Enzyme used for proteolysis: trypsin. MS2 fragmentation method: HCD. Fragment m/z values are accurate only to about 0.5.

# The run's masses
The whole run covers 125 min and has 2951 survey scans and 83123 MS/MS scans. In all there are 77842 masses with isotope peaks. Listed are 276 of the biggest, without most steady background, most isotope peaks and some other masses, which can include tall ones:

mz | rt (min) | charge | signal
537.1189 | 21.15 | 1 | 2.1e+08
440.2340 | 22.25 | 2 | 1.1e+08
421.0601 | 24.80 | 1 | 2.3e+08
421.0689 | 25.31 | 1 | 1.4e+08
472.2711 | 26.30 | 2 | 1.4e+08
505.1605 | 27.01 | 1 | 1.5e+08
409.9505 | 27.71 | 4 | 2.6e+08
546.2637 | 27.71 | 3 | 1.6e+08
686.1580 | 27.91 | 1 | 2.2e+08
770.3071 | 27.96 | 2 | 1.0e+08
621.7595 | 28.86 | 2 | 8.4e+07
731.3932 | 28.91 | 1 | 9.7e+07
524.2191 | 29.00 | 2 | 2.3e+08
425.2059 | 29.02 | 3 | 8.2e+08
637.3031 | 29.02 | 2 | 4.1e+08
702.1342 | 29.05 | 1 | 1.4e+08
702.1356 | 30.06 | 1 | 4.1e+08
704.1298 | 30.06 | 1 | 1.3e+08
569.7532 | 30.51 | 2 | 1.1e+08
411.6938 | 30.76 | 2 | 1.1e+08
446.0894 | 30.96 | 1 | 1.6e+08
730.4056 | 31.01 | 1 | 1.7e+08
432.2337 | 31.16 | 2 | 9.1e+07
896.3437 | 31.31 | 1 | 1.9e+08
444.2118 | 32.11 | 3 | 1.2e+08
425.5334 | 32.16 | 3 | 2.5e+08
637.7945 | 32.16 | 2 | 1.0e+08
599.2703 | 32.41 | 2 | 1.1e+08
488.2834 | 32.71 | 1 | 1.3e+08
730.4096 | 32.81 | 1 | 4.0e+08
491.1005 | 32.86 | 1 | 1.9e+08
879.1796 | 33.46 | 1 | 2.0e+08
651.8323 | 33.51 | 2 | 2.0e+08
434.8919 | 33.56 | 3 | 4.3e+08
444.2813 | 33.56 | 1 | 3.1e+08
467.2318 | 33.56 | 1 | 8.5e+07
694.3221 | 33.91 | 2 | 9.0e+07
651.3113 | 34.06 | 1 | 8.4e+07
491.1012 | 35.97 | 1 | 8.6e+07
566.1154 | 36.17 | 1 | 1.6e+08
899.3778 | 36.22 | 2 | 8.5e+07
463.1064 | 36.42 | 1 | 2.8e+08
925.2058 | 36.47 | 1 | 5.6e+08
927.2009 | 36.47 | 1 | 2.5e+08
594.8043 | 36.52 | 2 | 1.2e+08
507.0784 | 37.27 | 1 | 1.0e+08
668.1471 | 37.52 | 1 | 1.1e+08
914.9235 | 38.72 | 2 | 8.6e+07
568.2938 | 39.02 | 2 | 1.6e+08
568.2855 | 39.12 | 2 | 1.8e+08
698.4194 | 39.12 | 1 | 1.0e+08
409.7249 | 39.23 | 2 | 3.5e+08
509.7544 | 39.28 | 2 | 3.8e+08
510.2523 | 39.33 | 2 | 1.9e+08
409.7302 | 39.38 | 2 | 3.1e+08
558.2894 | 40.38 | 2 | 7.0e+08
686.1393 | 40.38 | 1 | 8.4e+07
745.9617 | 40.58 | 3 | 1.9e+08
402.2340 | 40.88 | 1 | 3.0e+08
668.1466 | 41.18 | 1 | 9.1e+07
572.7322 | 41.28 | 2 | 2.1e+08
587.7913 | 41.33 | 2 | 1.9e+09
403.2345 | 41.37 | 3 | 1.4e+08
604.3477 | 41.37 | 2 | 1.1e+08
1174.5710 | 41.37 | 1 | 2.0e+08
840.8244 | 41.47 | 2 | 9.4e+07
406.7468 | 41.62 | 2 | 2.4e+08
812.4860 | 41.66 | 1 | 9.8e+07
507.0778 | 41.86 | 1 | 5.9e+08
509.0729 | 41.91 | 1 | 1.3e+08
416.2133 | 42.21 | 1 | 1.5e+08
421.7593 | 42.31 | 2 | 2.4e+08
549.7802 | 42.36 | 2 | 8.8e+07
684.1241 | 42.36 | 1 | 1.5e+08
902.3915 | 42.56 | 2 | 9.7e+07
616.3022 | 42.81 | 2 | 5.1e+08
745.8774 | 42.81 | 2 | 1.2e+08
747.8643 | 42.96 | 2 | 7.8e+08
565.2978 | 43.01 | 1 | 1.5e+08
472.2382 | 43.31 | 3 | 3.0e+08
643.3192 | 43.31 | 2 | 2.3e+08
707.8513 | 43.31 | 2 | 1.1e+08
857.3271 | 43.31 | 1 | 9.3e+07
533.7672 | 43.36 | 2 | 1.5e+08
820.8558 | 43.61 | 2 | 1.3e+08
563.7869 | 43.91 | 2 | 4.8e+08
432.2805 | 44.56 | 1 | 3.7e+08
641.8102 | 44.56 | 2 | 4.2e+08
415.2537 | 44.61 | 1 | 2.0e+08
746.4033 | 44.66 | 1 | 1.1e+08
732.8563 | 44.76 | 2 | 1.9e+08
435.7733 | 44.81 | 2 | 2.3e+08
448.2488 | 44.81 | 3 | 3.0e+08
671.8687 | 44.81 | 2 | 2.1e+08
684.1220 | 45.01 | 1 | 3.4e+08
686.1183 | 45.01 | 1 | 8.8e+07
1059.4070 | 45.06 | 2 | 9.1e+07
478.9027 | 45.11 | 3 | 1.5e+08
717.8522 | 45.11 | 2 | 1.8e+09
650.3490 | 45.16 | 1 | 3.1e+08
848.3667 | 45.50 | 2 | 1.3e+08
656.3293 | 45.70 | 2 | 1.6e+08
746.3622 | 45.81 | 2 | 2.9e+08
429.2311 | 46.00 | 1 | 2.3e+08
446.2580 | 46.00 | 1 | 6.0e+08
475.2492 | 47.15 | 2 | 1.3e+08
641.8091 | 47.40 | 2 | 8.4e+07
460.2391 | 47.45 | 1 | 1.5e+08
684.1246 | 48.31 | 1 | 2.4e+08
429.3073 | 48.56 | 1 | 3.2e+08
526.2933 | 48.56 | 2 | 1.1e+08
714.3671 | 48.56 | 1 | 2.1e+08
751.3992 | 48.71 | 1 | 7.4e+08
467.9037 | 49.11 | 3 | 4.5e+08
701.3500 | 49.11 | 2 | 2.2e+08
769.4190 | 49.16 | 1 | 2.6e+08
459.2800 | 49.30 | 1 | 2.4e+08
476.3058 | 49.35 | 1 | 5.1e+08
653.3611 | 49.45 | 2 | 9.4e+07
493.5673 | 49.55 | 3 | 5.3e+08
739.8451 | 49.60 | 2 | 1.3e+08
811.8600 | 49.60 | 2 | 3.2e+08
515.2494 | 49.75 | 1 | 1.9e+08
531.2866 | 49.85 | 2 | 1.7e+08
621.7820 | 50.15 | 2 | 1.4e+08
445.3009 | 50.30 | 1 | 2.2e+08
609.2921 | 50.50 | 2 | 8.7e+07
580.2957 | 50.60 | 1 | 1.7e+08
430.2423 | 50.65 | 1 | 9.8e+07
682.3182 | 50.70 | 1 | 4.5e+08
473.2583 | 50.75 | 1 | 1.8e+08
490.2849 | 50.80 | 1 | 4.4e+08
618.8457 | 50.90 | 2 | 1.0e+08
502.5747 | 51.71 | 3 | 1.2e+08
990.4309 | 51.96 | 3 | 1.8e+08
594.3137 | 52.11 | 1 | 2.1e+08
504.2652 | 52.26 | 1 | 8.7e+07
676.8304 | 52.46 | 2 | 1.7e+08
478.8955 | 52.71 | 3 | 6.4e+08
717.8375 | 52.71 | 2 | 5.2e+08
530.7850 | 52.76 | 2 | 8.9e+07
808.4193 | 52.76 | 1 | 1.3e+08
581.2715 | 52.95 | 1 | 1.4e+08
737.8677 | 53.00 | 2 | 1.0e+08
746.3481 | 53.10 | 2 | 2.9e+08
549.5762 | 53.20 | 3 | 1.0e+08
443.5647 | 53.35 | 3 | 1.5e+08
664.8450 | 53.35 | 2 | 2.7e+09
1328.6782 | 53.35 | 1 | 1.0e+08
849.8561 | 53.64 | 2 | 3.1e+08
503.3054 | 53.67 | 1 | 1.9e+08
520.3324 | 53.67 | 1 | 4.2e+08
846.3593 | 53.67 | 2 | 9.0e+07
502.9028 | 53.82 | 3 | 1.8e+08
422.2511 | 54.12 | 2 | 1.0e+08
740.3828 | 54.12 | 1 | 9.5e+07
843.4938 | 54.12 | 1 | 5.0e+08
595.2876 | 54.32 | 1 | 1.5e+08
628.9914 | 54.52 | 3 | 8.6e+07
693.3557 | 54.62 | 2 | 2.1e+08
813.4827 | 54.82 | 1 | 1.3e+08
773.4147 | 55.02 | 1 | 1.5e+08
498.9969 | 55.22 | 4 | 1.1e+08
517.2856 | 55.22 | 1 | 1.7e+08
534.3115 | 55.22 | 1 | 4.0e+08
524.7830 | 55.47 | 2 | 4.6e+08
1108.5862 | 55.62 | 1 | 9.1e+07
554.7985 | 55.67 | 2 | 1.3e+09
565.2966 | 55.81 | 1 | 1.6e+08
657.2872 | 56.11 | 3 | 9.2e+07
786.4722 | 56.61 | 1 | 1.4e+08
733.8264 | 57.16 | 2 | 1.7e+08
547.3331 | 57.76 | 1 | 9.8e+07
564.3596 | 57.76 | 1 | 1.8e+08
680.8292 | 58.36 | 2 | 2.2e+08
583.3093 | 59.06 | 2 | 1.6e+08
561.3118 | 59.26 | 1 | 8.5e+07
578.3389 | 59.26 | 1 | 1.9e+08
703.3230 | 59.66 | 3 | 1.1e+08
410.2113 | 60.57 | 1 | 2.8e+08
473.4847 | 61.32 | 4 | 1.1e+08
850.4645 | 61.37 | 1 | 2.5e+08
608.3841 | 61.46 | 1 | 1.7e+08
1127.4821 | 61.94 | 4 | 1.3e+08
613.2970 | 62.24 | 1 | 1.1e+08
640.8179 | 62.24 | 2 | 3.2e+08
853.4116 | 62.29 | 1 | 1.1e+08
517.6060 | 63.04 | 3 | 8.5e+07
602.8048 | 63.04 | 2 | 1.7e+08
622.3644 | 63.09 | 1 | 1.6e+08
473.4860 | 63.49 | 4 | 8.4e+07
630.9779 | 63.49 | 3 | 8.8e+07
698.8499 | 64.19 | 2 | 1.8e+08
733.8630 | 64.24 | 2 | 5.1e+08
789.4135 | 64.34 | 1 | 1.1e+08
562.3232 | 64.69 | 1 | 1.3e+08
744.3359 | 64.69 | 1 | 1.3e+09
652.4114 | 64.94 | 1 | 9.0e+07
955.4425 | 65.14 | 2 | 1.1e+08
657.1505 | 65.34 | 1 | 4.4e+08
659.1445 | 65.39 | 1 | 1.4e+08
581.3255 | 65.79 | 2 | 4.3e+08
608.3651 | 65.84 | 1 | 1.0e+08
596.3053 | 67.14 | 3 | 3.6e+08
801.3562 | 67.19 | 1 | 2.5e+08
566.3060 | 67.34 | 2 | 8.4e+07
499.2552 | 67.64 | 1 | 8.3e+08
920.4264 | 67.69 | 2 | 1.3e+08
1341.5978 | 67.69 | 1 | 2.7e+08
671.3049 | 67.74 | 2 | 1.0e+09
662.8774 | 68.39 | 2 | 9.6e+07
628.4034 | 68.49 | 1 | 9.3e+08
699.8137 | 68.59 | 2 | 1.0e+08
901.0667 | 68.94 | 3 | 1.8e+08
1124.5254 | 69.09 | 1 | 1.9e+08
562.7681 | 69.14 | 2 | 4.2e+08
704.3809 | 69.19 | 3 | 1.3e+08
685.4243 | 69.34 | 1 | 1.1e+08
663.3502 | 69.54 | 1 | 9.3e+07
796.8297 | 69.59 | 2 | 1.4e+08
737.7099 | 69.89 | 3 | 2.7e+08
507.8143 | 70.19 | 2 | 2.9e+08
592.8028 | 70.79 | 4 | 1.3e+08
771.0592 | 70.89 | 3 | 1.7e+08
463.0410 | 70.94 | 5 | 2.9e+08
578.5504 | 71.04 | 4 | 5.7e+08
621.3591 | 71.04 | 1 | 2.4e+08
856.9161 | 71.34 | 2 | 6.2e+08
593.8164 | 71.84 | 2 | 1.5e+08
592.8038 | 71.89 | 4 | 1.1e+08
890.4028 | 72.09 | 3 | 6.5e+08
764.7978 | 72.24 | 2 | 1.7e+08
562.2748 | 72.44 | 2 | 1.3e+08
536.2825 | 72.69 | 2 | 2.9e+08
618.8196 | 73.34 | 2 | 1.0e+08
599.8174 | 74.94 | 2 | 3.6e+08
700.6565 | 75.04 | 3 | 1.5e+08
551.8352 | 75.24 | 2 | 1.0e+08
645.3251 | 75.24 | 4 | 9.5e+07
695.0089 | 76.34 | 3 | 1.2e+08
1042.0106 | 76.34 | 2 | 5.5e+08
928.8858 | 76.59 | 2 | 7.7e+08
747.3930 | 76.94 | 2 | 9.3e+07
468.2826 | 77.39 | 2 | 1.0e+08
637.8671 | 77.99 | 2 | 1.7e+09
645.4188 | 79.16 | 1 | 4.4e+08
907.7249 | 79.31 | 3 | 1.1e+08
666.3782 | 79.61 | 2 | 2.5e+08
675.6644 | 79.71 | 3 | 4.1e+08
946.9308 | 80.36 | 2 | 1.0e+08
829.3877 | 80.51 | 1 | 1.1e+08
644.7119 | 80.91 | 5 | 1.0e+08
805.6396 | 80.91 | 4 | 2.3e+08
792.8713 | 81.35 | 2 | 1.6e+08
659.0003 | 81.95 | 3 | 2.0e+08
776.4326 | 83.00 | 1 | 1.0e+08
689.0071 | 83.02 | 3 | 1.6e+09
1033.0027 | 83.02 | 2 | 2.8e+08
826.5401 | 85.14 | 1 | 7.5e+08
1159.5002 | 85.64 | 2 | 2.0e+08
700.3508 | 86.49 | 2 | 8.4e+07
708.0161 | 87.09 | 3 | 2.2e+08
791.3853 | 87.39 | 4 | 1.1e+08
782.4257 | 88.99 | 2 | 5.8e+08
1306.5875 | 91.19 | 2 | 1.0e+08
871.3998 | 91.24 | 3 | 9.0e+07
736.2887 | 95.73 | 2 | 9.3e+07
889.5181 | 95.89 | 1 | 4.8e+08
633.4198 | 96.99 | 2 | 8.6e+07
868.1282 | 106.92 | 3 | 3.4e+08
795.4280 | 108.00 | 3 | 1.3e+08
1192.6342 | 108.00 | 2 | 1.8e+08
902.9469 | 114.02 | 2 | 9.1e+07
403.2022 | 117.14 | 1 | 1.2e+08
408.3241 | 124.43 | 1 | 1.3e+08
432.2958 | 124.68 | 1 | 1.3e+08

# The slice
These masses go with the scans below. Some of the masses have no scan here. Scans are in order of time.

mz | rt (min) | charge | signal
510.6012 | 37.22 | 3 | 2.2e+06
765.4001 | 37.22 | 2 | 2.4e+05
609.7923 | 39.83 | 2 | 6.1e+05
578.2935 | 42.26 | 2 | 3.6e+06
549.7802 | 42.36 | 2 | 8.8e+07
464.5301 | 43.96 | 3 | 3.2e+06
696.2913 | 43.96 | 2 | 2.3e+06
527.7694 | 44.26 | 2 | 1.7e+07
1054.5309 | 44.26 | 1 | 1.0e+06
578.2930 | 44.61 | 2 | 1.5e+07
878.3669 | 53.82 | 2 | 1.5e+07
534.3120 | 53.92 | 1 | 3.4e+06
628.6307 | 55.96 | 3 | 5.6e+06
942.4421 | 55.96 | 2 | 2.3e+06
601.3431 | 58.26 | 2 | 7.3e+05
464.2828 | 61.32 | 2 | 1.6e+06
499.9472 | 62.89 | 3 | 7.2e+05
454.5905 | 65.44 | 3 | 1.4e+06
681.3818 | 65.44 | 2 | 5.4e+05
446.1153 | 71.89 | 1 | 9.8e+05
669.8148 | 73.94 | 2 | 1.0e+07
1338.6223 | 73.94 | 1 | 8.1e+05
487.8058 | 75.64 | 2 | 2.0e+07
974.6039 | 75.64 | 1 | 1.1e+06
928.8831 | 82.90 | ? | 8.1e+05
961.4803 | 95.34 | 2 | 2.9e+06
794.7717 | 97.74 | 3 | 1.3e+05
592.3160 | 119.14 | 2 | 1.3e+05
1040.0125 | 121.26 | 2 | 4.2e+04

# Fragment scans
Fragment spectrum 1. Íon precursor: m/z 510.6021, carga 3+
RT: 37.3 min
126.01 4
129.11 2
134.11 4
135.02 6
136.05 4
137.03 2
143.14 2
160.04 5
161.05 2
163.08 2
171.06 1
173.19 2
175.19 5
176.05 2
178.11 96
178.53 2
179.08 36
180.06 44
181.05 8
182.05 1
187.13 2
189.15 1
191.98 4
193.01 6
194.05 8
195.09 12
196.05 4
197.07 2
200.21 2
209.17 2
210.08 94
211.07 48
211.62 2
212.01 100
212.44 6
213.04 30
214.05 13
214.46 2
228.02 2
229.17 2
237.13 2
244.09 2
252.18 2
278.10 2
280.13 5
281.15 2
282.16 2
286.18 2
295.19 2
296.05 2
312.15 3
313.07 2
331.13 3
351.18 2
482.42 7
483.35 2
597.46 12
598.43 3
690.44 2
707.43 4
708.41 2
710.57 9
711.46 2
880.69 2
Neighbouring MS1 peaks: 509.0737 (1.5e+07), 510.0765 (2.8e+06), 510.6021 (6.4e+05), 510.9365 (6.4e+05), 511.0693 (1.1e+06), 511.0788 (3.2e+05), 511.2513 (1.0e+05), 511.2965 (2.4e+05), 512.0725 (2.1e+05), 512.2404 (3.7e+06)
Annotated peaks:
175.19 → y1
237.13 → b2
312.15 → y2
482.42 → y4
483.35 → y4 isotope
597.46 → y5
598.43 → y5 isotope
707.43 → b7
708.41 → b7 isotope
710.57 → y6
711.46 → y6 isotope
Peptide candidates:
* VHNNGQGLIDGIHR (confidence 90%)

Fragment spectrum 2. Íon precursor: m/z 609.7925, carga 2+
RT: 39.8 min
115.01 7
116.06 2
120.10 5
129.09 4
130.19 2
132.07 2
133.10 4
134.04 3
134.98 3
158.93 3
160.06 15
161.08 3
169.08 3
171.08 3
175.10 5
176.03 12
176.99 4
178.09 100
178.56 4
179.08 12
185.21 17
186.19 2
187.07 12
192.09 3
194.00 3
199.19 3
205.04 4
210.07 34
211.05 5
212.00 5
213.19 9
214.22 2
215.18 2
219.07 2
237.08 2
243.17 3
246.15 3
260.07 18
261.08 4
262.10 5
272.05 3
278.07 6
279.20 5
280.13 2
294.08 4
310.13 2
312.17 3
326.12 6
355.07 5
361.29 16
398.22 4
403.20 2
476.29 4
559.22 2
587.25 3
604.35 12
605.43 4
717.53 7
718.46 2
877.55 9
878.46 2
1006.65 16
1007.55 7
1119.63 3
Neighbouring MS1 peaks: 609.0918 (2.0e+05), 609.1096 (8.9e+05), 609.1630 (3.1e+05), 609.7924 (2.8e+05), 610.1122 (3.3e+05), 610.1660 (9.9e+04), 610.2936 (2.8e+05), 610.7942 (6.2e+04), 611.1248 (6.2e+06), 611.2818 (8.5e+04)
Annotated peaks:
175.10 → y1
185.21 → a2
213.19 → b2
361.29 → y3
476.29 → y4
604.35 → y5
605.43 → y5 isotope
717.53 → y6
718.46 → y6 isotope
877.55 → y7
878.46 → y7 isotope
1006.65 → y8
1007.55 → y8 isotope
1119.63 → y9
Peptide candidates:
* VLEC[+57.0215]LQDGER (confidence 99%)

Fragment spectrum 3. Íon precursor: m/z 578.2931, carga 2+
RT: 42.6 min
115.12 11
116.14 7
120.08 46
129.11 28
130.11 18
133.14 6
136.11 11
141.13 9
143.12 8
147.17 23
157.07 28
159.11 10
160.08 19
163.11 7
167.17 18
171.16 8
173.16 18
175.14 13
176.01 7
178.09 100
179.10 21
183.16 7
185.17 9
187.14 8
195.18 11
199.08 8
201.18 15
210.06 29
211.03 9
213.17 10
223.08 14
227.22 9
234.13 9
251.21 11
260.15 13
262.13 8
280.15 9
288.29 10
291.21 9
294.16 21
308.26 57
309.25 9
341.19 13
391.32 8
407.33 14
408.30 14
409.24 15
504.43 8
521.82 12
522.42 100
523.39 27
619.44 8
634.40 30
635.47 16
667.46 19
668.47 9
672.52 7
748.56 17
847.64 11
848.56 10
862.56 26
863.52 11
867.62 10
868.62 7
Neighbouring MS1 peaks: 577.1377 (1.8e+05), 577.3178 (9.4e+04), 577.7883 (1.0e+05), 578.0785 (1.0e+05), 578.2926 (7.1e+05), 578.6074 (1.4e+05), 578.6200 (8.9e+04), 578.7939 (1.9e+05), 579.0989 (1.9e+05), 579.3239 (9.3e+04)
Annotated peaks:
120.08 → immonium F
147.17 → y1
294.16 → y2
308.26 → b2
391.32 → y3-NH3
407.33 → b3
408.30 → y3
504.43 → b4-H2O
521.82 → y8^2
522.42 → b4
523.39 → b4 isotope
619.44 → b5
634.40 → y5
635.47 → y5 isotope
748.56 → b6
862.56 → b7
863.52 → b7 isotope
Peptide candidates:
* LH[+57.0215]VDPENFK (confidence 60%)
* [+57.0215]-LHVDPENFK (confidence 15%)
* none of these (confidence 25%)

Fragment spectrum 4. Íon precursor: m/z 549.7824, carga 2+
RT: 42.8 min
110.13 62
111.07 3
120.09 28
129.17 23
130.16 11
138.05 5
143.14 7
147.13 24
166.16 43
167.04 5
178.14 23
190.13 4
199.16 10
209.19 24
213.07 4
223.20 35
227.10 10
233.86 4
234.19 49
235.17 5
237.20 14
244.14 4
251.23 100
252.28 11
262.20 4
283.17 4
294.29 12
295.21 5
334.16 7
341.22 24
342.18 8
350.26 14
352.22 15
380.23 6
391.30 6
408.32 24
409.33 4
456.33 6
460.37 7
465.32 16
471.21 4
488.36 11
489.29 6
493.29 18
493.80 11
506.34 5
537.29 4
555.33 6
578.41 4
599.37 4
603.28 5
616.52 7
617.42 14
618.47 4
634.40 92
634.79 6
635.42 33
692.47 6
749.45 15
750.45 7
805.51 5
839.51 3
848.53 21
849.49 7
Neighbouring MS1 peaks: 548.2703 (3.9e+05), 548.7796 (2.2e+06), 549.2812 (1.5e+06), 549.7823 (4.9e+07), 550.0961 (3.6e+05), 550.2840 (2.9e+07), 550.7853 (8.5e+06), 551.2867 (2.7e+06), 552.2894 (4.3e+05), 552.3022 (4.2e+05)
Annotated peaks:
110.13 → immonium H
120.09 → immonium F
129.17 → y1-H2O
147.13 → y1
223.20 → a2
251.23 → b2
294.29 → y2
350.26 → b3
391.30 → y3-NH3
408.32 → y3
409.33 → y3 isotope
465.32 → b4
493.29 → y8^2
537.29 → y4
617.42 → y5-NH3
618.47 → y5-NH3 isotope
634.40 → y5
749.45 → y6
750.45 → y6 isotope
805.51 → b7
848.53 → y7
849.49 → y7 isotope
Peptide candidates:
* LHVDPENFK (confidence 99%)

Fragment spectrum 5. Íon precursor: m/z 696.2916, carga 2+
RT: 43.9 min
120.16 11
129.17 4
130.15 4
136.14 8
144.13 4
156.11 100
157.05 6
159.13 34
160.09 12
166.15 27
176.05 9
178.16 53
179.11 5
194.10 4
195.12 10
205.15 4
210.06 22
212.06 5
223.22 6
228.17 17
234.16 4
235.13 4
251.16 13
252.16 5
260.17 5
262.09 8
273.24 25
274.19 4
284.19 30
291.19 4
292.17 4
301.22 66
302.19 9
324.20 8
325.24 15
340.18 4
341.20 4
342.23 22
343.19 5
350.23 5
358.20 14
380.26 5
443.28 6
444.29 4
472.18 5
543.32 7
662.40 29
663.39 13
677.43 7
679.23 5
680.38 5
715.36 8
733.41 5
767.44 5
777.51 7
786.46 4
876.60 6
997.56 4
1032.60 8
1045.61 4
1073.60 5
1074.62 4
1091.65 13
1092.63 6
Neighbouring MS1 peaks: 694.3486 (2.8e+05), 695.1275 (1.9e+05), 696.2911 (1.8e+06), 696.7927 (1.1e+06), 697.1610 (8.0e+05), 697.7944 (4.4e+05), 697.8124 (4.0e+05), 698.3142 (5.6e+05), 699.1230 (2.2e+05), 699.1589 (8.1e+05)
Annotated peaks:
120.16 → immonium F
156.11 → y1
159.13 → immonium W
273.24 → a2
301.22 → b2
324.20 → y2-H2O
325.24 → y2-NH3
340.18 → b3-H2O
341.20 → b3-NH3
342.23 → y2
358.20 → b3
443.28 → y3
472.18 → b4
543.32 → b5
677.43 → y5
715.36 → b7
1032.60 → b10-H2O
1073.60 → y10-H2O
1074.62 → y10-H2O isotope
1091.65 → y10
1092.63 → y10 isotope
Peptide candidates:
* YHGNAGDSFTWH (confidence 99%)

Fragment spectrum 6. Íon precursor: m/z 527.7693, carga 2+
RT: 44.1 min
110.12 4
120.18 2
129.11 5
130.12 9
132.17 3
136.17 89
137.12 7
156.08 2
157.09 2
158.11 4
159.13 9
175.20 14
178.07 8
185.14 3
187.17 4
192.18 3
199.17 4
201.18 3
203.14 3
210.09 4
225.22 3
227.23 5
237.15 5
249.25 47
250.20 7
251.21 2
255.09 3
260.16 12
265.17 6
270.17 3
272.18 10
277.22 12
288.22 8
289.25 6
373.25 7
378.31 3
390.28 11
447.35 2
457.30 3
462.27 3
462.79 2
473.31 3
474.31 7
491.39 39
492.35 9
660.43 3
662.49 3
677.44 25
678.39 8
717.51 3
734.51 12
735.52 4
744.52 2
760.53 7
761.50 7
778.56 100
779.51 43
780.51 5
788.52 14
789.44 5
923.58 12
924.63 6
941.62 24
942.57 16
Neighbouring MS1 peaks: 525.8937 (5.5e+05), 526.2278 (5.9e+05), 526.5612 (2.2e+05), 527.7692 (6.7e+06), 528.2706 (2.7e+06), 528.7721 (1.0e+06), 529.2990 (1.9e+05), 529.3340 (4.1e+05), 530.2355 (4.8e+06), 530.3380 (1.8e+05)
Annotated peaks:
136.17 → immonium Y
158.11 → y1-NH3
159.13 → immonium W
175.20 → y1
249.25 → a2
272.18 → y2-NH3
277.22 → b2
289.25 → y2
373.25 → y3-NH3
378.31 → b3
390.28 → y3
473.31 → y4-H2O
474.31 → y4-NH3
491.39 → y4
492.35 → y4 isotope
660.43 → y5-NH3
677.44 → y5
678.39 → y5 isotope
760.53 → y6-H2O
778.56 → y6
779.51 → y6 isotope
923.58 → y7-H2O
924.63 → y7-H2O isotope
941.62 → y7
942.57 → y7 isotope
Peptide candidates:
* IYTWTTNR (confidence 99%)

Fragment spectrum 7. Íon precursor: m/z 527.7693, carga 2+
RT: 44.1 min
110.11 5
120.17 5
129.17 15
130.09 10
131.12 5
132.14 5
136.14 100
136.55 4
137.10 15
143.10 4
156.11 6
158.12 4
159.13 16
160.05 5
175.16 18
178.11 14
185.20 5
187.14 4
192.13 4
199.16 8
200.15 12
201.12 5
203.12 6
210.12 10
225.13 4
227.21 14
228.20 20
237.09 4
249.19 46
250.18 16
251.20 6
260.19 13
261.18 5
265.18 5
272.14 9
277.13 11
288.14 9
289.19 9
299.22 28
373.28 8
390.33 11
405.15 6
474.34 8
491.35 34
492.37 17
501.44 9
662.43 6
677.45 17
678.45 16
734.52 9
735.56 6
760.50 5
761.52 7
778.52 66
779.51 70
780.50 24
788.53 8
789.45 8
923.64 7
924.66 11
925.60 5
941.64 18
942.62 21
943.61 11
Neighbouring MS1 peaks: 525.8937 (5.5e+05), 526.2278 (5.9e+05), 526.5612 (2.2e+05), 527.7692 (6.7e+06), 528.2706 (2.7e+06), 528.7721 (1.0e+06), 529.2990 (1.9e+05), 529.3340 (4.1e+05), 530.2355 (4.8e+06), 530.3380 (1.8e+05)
Same precursor as scan 6 and at about the same time. Recurring here: that scan's b2, y1, y2, y3, y4, y5, y6 and y7.
Annotated peaks:
136.14 → immonium Y
158.12 → y1-NH3
159.13 → immonium W
175.16 → y1
249.19 → a2
272.14 → y2-NH3
277.13 → b2
289.19 → y2
373.28 → y3-NH3
390.33 → y3
474.34 → y4-NH3
491.35 → y4
677.45 → y5
760.50 → y6-H2O
761.52 → y6-NH3
778.52 → y6
923.64 → y7-H2O
941.64 → y7
Peptide candidates:
* IYTWTTNR (confidence 99%)

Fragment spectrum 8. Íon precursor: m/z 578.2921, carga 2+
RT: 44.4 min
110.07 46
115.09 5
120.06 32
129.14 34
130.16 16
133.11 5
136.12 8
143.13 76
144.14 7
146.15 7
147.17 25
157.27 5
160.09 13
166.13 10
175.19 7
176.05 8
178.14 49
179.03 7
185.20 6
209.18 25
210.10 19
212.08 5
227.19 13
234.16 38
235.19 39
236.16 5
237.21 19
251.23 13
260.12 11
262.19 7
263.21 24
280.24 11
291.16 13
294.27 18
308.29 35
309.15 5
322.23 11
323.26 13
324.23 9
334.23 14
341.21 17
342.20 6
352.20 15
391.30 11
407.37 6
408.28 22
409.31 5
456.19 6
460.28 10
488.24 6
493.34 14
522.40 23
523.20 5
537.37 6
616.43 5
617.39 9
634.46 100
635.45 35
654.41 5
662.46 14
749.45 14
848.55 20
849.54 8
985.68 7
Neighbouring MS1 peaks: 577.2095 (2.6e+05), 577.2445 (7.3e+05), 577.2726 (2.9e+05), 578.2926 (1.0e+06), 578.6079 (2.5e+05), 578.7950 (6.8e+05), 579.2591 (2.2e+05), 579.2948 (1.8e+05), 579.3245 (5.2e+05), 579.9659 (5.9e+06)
Relative to scan 4, this peptide measures about 57.02 Da heavier. Shared peaks include that scan's y1, y2, y3, y4, y5, y6, y7 and y8^2. Moved by the same mass: that scan's b2 to 308.29, b3 to 407.37, b4 to 522.40.
Annotated peaks:
110.07 → immonium H
120.06 → immonium F
129.14 → y1-H2O
143.13 → a1
147.17 → y1
280.24 → a2
294.27 → y2
308.29 → b2
391.30 → y3-NH3
407.37 → b3
408.28 → y3
409.31 → y3 isotope
493.34 → y8^2
522.40 → b4
523.20 → b4 isotope
537.37 → y4
616.43 → y5-H2O
617.39 → y5-NH3
634.46 → y5
635.45 → y5 isotope
749.45 → y6
848.55 → y7
849.54 → y7 isotope
985.68 → y8
Peptide candidates:
* [+57.0215]-LHVDPENFK (confidence 85%)
* none of these (confidence 15%)

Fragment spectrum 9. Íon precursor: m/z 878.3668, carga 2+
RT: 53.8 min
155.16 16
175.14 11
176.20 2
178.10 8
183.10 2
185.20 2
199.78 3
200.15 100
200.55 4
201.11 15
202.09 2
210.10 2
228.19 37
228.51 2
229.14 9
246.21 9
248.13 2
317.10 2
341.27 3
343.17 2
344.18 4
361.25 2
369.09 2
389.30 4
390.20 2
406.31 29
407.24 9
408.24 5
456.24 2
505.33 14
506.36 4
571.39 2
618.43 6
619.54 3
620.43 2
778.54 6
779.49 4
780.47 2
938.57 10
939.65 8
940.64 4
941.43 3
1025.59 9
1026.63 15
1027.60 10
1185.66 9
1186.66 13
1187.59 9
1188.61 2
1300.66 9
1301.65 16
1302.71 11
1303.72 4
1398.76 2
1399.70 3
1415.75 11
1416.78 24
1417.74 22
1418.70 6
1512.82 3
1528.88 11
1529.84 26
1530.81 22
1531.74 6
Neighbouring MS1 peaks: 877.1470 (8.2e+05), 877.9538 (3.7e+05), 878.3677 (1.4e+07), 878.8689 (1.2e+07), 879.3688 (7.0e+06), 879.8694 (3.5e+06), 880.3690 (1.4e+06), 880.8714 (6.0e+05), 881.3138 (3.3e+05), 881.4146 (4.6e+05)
Annotated peaks:
175.14 → y1
200.15 → a2
210.10 → b2-H2O
228.19 → b2
246.21 → y2
341.27 → b3
389.30 → y3-NH3
406.31 → y3
407.24 → y3 isotope
456.24 → b4
505.33 → y4
506.36 → y4 isotope
571.39 → b5
618.43 → y5
619.54 → y5 isotope
778.54 → y6
938.57 → y7
1025.59 → y8
1185.66 → y9
1300.66 → y10
1398.76 → y11-NH3
1399.70 → y11-NH3 isotope
1415.75 → y11
1528.88 → y12
Peptide candidates:
* [+57.0215]-AVLDDC[+57.0215]SC[+57.0215]C[+57.0215]LVC[+57.0215]AR (confidence 70%)
* none of these (confidence 30%)

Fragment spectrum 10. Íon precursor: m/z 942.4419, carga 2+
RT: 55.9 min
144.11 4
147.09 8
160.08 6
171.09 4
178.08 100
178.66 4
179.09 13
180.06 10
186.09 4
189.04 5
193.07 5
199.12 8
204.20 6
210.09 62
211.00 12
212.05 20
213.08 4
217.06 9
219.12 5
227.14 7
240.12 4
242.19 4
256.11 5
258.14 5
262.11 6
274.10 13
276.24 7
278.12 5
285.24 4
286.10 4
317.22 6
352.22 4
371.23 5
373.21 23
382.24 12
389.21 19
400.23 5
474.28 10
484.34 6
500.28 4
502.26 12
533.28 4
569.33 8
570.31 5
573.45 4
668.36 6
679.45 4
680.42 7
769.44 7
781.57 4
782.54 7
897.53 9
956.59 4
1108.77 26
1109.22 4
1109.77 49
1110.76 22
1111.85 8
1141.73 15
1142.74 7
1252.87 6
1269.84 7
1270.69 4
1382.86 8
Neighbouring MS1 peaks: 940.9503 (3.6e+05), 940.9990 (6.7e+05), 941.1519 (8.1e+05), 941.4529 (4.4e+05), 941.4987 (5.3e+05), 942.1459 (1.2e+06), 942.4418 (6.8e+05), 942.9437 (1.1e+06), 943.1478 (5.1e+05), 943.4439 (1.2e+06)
Annotated peaks:
147.09 → y1
189.04 → a2
199.12 → b2-H2O
217.06 → b2
256.11 → b3-H2O
258.14 → y2-H2O
274.10 → b3
276.24 → y2
371.23 → b4-H2O
373.21 → y3
389.21 → b4
474.28 → y4
484.34 → b5-H2O
502.26 → b5
573.45 → y5
956.59 → y8
1141.73 → y10
1142.74 → y10 isotope
1382.86 → y12
Peptide candidates:
* DTGDLLQGQMHDVTPEK (confidence 99%)

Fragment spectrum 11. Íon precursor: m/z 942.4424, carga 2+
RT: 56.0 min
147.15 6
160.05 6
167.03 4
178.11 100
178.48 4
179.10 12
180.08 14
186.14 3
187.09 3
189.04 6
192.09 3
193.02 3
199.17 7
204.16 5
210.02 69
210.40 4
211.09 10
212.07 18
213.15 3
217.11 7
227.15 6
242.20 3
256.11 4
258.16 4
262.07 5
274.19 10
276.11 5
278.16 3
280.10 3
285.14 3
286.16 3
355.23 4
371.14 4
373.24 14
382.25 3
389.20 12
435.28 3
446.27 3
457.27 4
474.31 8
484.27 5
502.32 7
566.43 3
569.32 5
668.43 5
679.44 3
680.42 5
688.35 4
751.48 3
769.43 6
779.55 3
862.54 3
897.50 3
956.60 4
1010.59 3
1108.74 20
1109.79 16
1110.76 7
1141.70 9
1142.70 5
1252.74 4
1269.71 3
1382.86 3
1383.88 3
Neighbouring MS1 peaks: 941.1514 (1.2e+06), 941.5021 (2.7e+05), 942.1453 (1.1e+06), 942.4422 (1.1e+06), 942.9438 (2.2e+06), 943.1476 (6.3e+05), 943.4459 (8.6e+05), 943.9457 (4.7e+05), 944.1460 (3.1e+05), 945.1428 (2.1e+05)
The same precursor as scan 10 and at about the same time. Recurring here: scan 10's b4, b5, y1, y2, y3, y4, y8 and y10.
Annotated peaks:
147.15 → y1
189.04 → a2
199.17 → b2-H2O
217.11 → b2
256.11 → b3-H2O
258.16 → y2-H2O
274.19 → b3
276.11 → y2
355.23 → y3-H2O
371.14 → b4-H2O
373.24 → y3
389.20 → b4
457.27 → y4-NH3
474.31 → y4
484.27 → b5-H2O
502.32 → b5
688.35 → y6
956.60 → y8
1141.70 → y10
1142.70 → y10 isotope
1269.71 → y11
Peptide candidates:
* DTGDLLQGQMHDVTPEK (confidence 99%)

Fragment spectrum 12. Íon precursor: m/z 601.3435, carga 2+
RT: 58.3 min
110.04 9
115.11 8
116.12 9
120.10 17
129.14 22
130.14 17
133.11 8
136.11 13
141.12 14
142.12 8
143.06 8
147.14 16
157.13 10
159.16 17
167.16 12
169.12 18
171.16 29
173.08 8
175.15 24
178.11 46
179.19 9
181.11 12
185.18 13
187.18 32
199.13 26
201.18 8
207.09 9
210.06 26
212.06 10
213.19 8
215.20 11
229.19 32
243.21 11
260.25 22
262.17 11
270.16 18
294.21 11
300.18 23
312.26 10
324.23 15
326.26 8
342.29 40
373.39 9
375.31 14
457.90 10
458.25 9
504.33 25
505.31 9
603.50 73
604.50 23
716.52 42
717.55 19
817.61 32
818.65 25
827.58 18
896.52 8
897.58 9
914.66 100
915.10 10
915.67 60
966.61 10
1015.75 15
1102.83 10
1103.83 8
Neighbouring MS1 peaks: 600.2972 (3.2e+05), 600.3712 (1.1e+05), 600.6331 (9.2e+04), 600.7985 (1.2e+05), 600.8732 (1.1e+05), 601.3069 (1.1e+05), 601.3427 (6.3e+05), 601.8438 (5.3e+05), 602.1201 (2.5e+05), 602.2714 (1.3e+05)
Annotated peaks:
157.13 → y1-H2O
159.16 → a2
169.12 → b2-H2O
175.15 → y1
187.18 → b2
260.25 → a3
262.17 → y2
270.16 → b3-H2O
375.31 → y3
457.90 → y8^2
504.33 → y4
505.31 → y4 isotope
603.50 → y5
604.50 → y5 isotope
716.52 → y6
717.55 → y6 isotope
817.61 → y7
827.58 → b8
896.52 → y8-H2O
897.58 → y8-NH3
914.66 → y8
1015.75 → y9
1102.83 → y10
1103.83 → y10 isotope
Peptide candidates:
* VSTPTLVEISR (confidence 99%)

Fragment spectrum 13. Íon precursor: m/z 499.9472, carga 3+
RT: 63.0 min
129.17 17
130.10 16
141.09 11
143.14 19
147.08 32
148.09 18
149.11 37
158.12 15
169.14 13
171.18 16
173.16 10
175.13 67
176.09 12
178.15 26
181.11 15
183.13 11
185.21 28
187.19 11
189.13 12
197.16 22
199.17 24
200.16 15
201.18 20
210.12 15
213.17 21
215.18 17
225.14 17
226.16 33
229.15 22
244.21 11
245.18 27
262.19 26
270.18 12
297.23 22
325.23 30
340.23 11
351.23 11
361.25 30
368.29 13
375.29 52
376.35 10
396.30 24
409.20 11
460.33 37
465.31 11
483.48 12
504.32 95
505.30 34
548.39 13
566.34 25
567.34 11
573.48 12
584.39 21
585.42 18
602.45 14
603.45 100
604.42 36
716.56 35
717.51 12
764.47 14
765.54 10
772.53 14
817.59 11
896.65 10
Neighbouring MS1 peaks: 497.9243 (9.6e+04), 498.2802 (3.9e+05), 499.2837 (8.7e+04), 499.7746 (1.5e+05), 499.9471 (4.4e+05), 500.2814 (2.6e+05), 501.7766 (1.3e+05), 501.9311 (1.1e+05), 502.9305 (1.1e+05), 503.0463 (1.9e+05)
Relative to scan 12, this peptide measures about 296.15 Da heavier. Shared peaks include scan 12's y1, y2, y3, y4, y5, y6 and y7.
Annotated peaks:
149.11 → b3^2
158.12 → y1-NH3
169.14 → b2
175.13 → y1
244.21 → y2-H2O
245.18 → y2-NH3
262.19 → y2
297.23 → b3
368.29 → a4
375.29 → y3
376.35 → y3 isotope
396.30 → b4
465.31 → b5-H2O
504.32 → y4
505.30 → y4 isotope
566.34 → b6-H2O
584.39 → b6
603.45 → y5
604.42 → y5 isotope
716.56 → y6
717.51 → y6 isotope
764.47 → b8-H2O
817.59 → y7
Peptide candidates:
* APQVSTPTLVEISR (confidence 99%)

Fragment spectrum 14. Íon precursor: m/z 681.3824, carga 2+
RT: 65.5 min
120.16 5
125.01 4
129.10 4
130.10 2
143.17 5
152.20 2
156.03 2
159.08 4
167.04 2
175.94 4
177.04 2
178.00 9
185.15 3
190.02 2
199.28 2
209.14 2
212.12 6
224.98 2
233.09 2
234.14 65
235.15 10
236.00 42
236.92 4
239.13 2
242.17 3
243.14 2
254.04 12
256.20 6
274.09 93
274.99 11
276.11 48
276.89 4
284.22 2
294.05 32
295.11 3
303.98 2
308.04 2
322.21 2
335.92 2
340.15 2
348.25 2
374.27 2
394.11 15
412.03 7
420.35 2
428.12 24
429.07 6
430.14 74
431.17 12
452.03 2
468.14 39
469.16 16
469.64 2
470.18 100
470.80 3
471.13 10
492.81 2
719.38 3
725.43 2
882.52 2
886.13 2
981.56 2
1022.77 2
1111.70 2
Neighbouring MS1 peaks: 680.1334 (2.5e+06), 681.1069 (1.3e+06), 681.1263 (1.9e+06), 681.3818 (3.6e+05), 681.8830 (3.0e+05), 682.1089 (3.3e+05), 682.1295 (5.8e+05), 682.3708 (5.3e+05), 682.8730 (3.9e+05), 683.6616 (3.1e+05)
Annotated peaks:
120.16 → immonium F
129.10 → y1-H2O
159.08 → immonium W
212.12 → b2
234.14 → y2
394.11 → b4-NH3
420.35 → y3
725.43 → y6
1111.70 → b10-NH3
Peptide candidates:
* PNKALITGFWSK (confidence 90%)

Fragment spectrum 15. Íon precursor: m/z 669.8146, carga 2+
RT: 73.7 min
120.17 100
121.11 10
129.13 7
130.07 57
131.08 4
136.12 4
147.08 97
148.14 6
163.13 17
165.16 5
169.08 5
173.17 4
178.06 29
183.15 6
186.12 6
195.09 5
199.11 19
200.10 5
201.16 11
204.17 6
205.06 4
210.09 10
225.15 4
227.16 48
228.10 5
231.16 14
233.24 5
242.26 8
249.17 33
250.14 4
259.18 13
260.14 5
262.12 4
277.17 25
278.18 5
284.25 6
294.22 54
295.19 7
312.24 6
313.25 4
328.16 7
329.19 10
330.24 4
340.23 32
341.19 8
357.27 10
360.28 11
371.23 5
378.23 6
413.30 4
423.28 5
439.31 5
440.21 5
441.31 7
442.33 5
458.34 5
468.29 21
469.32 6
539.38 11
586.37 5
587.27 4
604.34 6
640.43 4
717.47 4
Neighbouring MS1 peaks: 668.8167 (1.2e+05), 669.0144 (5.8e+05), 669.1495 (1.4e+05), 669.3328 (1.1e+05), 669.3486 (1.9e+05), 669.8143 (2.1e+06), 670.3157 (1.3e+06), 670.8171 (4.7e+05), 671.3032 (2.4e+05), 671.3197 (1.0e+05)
Annotated peaks:
120.17 → immonium F
129.13 → y1-H2O
130.07 → y1-NH3
147.08 → y1
249.17 → a2
259.18 → b2-H2O
277.17 → b2
294.22 → y2
360.28 → b3-H2O
378.23 → b3
423.28 → y3
586.37 → b5-H2O
Peptide candidates:
* EFTPELQAEFQ (confidence 98%)

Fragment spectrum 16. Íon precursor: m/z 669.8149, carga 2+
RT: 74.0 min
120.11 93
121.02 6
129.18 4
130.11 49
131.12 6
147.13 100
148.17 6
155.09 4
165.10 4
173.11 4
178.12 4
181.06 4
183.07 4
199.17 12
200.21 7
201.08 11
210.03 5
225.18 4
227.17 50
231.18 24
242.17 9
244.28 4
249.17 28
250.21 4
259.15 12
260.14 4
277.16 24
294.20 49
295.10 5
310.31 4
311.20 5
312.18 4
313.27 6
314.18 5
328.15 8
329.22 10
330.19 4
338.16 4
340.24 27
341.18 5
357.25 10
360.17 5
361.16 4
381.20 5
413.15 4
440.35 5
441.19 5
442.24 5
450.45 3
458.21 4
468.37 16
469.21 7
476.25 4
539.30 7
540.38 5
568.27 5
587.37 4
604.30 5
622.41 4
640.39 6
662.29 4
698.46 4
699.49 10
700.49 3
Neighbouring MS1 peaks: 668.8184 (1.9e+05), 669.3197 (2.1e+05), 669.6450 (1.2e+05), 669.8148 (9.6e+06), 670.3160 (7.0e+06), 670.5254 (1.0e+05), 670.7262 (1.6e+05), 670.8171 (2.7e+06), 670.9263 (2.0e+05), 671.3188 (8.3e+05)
The same precursor as scan 15 and at about the same time. Recurring here: scan 15's b2, y1 and y2.
Annotated peaks:
120.11 → immonium F
130.11 → y1-NH3
147.13 → y1
249.17 → a2
259.15 → b2-H2O
277.16 → b2
294.20 → y2
360.17 → b3-H2O
476.25 → y4-H2O
622.41 → y5
699.49 → b6-H2O
700.49 → b6-H2O isotope
Peptide candidates:
* EFTPELQAEFQ (confidence 95%)

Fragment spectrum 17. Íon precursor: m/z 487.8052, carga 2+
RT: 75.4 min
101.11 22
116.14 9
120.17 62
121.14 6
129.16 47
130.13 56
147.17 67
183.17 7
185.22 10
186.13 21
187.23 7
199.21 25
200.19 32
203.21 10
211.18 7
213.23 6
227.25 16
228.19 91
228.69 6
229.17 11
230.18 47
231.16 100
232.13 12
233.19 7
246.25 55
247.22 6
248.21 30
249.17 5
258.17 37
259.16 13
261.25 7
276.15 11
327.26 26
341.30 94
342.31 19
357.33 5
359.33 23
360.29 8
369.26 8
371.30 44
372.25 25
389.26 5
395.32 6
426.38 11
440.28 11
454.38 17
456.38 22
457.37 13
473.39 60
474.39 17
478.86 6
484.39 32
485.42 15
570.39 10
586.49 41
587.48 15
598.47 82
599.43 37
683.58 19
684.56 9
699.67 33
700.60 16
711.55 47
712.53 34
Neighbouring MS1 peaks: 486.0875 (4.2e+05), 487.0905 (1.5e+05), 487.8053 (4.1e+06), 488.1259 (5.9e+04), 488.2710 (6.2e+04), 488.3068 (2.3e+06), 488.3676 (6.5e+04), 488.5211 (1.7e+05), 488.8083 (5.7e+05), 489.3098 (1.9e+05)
Annotated peaks:
101.11 → a1
120.17 → immonium F
129.16 → y1-H2O
147.17 → y1
228.19 → y2-H2O
246.25 → y2
248.21 → a2
258.17 → b2-H2O
276.15 → b2
341.30 → y3-H2O
359.33 → y3
360.29 → y3 isotope
371.30 → b3-H2O
389.26 → b3
456.38 → y4-NH3
473.39 → y4
474.39 → y4 isotope
478.86 → p-H2O^2
484.39 → b4-H2O
586.49 → y5
587.48 → y5 isotope
699.67 → y6
700.60 → y6 isotope
Peptide candidates:
* QFLINLVK (confidence 99%)

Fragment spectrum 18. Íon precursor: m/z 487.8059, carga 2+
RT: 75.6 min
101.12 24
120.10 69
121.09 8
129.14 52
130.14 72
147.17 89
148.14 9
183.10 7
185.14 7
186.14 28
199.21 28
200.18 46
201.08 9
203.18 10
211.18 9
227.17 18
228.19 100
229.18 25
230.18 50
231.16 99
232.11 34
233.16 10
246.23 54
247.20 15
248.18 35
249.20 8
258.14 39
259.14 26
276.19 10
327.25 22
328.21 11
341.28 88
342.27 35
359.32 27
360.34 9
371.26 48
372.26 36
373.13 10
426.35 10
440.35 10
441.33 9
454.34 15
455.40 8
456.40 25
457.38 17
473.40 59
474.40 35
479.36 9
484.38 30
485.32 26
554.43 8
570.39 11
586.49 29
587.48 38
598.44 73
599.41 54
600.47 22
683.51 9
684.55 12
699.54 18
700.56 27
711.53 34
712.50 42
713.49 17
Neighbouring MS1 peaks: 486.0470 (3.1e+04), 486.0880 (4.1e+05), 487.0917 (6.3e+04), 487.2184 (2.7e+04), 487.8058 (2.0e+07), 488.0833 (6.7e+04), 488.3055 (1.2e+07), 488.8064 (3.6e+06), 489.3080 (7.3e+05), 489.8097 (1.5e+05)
Same precursor as scan 17 and at about the same time. Recurring here: scan 17's b2, y1, y2, y3, y4, y5 and y6.
Annotated peaks:
101.12 → a1
120.10 → immonium F
129.14 → y1-H2O
147.17 → y1
228.19 → y2-H2O
246.23 → y2
248.18 → a2
258.14 → b2-H2O
276.19 → b2
341.28 → y3-H2O
359.32 → y3
360.34 → y3 isotope
371.26 → b3-H2O
473.40 → y4
586.49 → y5
699.54 → y6
Peptide candidates:
* QFLINLVK (confidence 99%)

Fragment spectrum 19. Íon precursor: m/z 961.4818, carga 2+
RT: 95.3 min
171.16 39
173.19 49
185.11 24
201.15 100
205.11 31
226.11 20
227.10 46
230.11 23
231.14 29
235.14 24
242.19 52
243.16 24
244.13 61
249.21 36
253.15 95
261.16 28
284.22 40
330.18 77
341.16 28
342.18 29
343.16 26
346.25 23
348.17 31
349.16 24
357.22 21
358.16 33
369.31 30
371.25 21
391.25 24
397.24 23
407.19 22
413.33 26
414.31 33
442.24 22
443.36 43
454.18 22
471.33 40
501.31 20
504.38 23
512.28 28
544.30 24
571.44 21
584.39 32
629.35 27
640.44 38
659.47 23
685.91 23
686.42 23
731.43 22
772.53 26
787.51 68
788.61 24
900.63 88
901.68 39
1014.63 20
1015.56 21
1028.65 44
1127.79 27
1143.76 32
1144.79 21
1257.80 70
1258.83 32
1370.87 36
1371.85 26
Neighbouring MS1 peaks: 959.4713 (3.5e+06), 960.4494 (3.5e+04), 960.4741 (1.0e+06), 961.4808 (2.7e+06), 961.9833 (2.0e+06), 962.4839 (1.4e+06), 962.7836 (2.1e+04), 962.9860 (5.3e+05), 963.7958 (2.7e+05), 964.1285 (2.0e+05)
Annotated peaks:
226.11 → b2-H2O
235.14 → y2-H2O
244.13 → b2
253.15 → y2
341.16 → b3
442.24 → a4
640.44 → b6
685.91 → b12^2
787.51 → b7
788.61 → b7 isotope
900.63 → b8
901.68 → b8 isotope
1028.65 → b9
1143.76 → b10
1144.79 → b10 isotope
1257.80 → b11
1258.83 → b11 isotope
1370.87 → b12
1371.85 → b12 isotope
Peptide candidates:
* KDPEGLFLQDNIVAEFS (confidence 99%)

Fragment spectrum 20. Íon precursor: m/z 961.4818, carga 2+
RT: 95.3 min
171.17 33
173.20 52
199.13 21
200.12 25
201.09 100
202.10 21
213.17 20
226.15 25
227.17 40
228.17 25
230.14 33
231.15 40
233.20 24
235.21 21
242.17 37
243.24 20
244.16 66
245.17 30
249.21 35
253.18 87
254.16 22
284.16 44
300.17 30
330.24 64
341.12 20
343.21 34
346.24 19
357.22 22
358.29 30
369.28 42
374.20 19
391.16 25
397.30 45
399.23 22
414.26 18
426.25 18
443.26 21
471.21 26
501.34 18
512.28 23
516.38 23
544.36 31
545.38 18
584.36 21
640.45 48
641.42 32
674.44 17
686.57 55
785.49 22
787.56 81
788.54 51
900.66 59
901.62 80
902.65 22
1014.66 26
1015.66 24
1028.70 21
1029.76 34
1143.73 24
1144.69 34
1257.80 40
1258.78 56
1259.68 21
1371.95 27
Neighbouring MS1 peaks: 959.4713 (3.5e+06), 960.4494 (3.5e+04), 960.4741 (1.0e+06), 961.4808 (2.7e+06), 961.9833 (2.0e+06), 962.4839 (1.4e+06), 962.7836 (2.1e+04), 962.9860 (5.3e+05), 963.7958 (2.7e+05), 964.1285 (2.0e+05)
The same precursor as scan 19 and at about the same time. The peaks in common include that scan's b3, b6, b7, b8, b9, b10, b11 and y2.
Annotated peaks:
226.15 → b2-H2O
227.17 → b2-NH3
235.21 → y2-H2O
244.16 → b2
253.18 → y2
341.12 → b3
640.45 → b6
787.56 → b7
788.54 → b7 isotope
900.66 → b8
1028.70 → b9
1143.73 → b10
1257.80 → b11
Peptide candidates:
* KDPEGLFLQDNIVAEFS (confidence 99%)

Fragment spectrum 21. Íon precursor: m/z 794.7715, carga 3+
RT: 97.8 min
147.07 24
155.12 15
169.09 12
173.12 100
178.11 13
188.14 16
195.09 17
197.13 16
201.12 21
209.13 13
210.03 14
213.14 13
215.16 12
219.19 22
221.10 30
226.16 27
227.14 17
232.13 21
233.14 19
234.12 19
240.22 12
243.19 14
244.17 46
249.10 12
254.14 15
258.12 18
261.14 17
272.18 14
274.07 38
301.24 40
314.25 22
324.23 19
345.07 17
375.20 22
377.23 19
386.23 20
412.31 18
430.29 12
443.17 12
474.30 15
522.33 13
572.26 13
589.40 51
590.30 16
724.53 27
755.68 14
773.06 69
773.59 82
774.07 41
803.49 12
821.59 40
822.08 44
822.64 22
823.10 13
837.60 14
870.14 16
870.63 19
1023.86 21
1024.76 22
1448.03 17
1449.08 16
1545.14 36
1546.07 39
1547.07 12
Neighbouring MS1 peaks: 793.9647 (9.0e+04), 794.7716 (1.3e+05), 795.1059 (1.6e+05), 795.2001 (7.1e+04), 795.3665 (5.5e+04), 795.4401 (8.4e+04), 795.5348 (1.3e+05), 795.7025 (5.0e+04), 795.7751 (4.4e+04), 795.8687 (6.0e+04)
Annotated peaks:
201.12 → y3^2
232.13 → b2
272.18 → y2
474.30 → b4
724.53 → y6 or y12^2
773.06 → y13^2
821.59 → y14^2
837.60 → y7
870.14 → y15^2
1023.86 → y8
1448.03 → y12
1449.08 → y12 isotope
1545.14 → y13
1546.07 → b14
1547.07 → b14 isotope
Peptide candidates:
* AC[+57.0215]LEAVPPPPVLDWLVQPKPR (confidence 99%)

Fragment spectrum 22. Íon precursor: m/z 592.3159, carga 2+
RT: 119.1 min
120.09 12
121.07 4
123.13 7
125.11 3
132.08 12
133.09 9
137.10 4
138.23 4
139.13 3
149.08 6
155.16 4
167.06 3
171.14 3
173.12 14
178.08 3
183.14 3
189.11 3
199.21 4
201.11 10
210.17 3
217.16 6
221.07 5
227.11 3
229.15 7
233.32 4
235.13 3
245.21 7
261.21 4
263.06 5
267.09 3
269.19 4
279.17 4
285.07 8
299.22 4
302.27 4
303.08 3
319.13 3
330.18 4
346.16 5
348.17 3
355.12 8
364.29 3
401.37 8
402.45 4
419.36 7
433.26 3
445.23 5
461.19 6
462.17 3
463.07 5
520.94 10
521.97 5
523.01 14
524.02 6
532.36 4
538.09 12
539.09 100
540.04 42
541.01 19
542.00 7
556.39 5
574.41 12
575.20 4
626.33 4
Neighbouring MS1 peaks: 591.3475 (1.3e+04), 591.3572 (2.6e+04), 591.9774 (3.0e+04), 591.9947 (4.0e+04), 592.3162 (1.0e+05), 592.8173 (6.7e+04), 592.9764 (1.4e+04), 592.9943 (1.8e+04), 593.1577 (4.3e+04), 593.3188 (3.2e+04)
Annotated peaks:
120.09 → immonium F
132.08 → y1
201.11 → a2
229.15 → b2
245.21 → y2
348.17 → a3
574.41 → y5-H2O or b5-H2O
Peptide candidates:
* IDFSEFLSLL (confidence 60%)
* none of these (confidence 40%)

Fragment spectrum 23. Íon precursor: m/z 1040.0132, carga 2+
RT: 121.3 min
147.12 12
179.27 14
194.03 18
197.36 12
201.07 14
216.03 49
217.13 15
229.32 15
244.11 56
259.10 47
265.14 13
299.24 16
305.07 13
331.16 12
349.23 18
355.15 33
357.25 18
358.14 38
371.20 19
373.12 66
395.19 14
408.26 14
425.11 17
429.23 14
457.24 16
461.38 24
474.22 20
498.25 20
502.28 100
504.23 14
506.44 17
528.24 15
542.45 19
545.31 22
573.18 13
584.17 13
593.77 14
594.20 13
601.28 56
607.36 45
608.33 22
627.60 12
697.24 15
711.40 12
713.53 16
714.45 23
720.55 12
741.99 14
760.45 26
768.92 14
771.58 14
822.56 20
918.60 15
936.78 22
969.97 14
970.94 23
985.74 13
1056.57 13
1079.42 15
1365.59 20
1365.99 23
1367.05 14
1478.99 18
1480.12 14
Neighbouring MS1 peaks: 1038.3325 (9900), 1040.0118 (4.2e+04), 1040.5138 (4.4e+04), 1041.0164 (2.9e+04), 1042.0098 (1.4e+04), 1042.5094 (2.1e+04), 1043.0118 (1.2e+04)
Annotated peaks:
147.12 → y1
216.03 → a2
244.11 → b2
355.15 → b3-H2O
373.12 → b3
474.22 → a4
502.28 → b4
506.44 → y4
573.18 → a5
601.28 → b5
607.36 → y5
608.33 → y5 isotope
714.45 → b6
720.55 → y6
918.60 → y16^2 or y8-H2O
936.78 → y8
1365.99 → y12
1367.05 → y12 isotope
1478.99 → y13
1480.12 → y13 isotope
Peptide candidates:
* [+57.0215]-DAEEVISQTIDTITDMIK (confidence 65%)
* D[+57.0215]AEEVISQTIDTITDMIK (confidence 10%)
* none of these (confidence 25%)

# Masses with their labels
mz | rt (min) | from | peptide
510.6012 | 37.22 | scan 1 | VHNNGQGLIDGIHR
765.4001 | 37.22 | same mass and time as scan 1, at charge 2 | VHNNGQGLIDGIHR
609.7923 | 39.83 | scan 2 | VLEC[+57.0215]LQDGER
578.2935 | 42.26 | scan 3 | LH[+57.0215]VDPENFK (uncertain)
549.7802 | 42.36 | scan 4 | LHVDPENFK
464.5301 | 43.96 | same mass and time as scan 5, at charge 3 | YHGNAGDSFTWH
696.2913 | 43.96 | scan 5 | YHGNAGDSFTWH
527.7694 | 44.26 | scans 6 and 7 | IYTWTTNR
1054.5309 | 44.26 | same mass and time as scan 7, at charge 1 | IYTWTTNR
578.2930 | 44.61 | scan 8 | [+57.0215]-LHVDPENFK
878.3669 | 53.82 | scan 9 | [+57.0215]-AVLDDC[+57.0215]SC[+57.0215]C[+57.0215]LVC[+57.0215]AR (uncertain)
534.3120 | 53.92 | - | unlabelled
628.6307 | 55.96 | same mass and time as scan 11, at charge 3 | DTGDLLQGQMHDVTPEK
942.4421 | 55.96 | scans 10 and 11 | DTGDLLQGQMHDVTPEK
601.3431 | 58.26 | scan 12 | VSTPTLVEISR
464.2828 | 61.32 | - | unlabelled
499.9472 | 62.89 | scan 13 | APQVSTPTLVEISR
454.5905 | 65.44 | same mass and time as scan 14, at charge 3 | PNKALITGFWSK
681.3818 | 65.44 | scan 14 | PNKALITGFWSK
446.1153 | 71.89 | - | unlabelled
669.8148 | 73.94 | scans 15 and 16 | EFTPELQAEFQ
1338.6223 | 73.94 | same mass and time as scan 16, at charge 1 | EFTPELQAEFQ
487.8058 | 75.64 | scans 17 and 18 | QFLINLVK
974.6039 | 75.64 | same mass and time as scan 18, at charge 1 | QFLINLVK
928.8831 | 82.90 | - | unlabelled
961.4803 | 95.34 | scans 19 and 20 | KDPEGLFLQDNIVAEFS
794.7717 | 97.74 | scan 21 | AC[+57.0215]LEAVPPPPVLDWLVQPKPR
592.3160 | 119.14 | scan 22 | IDFSEFLSLL (uncertain)
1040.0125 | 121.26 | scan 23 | [+57.0215]-DAEEVISQTIDTITDMIK (uncertain)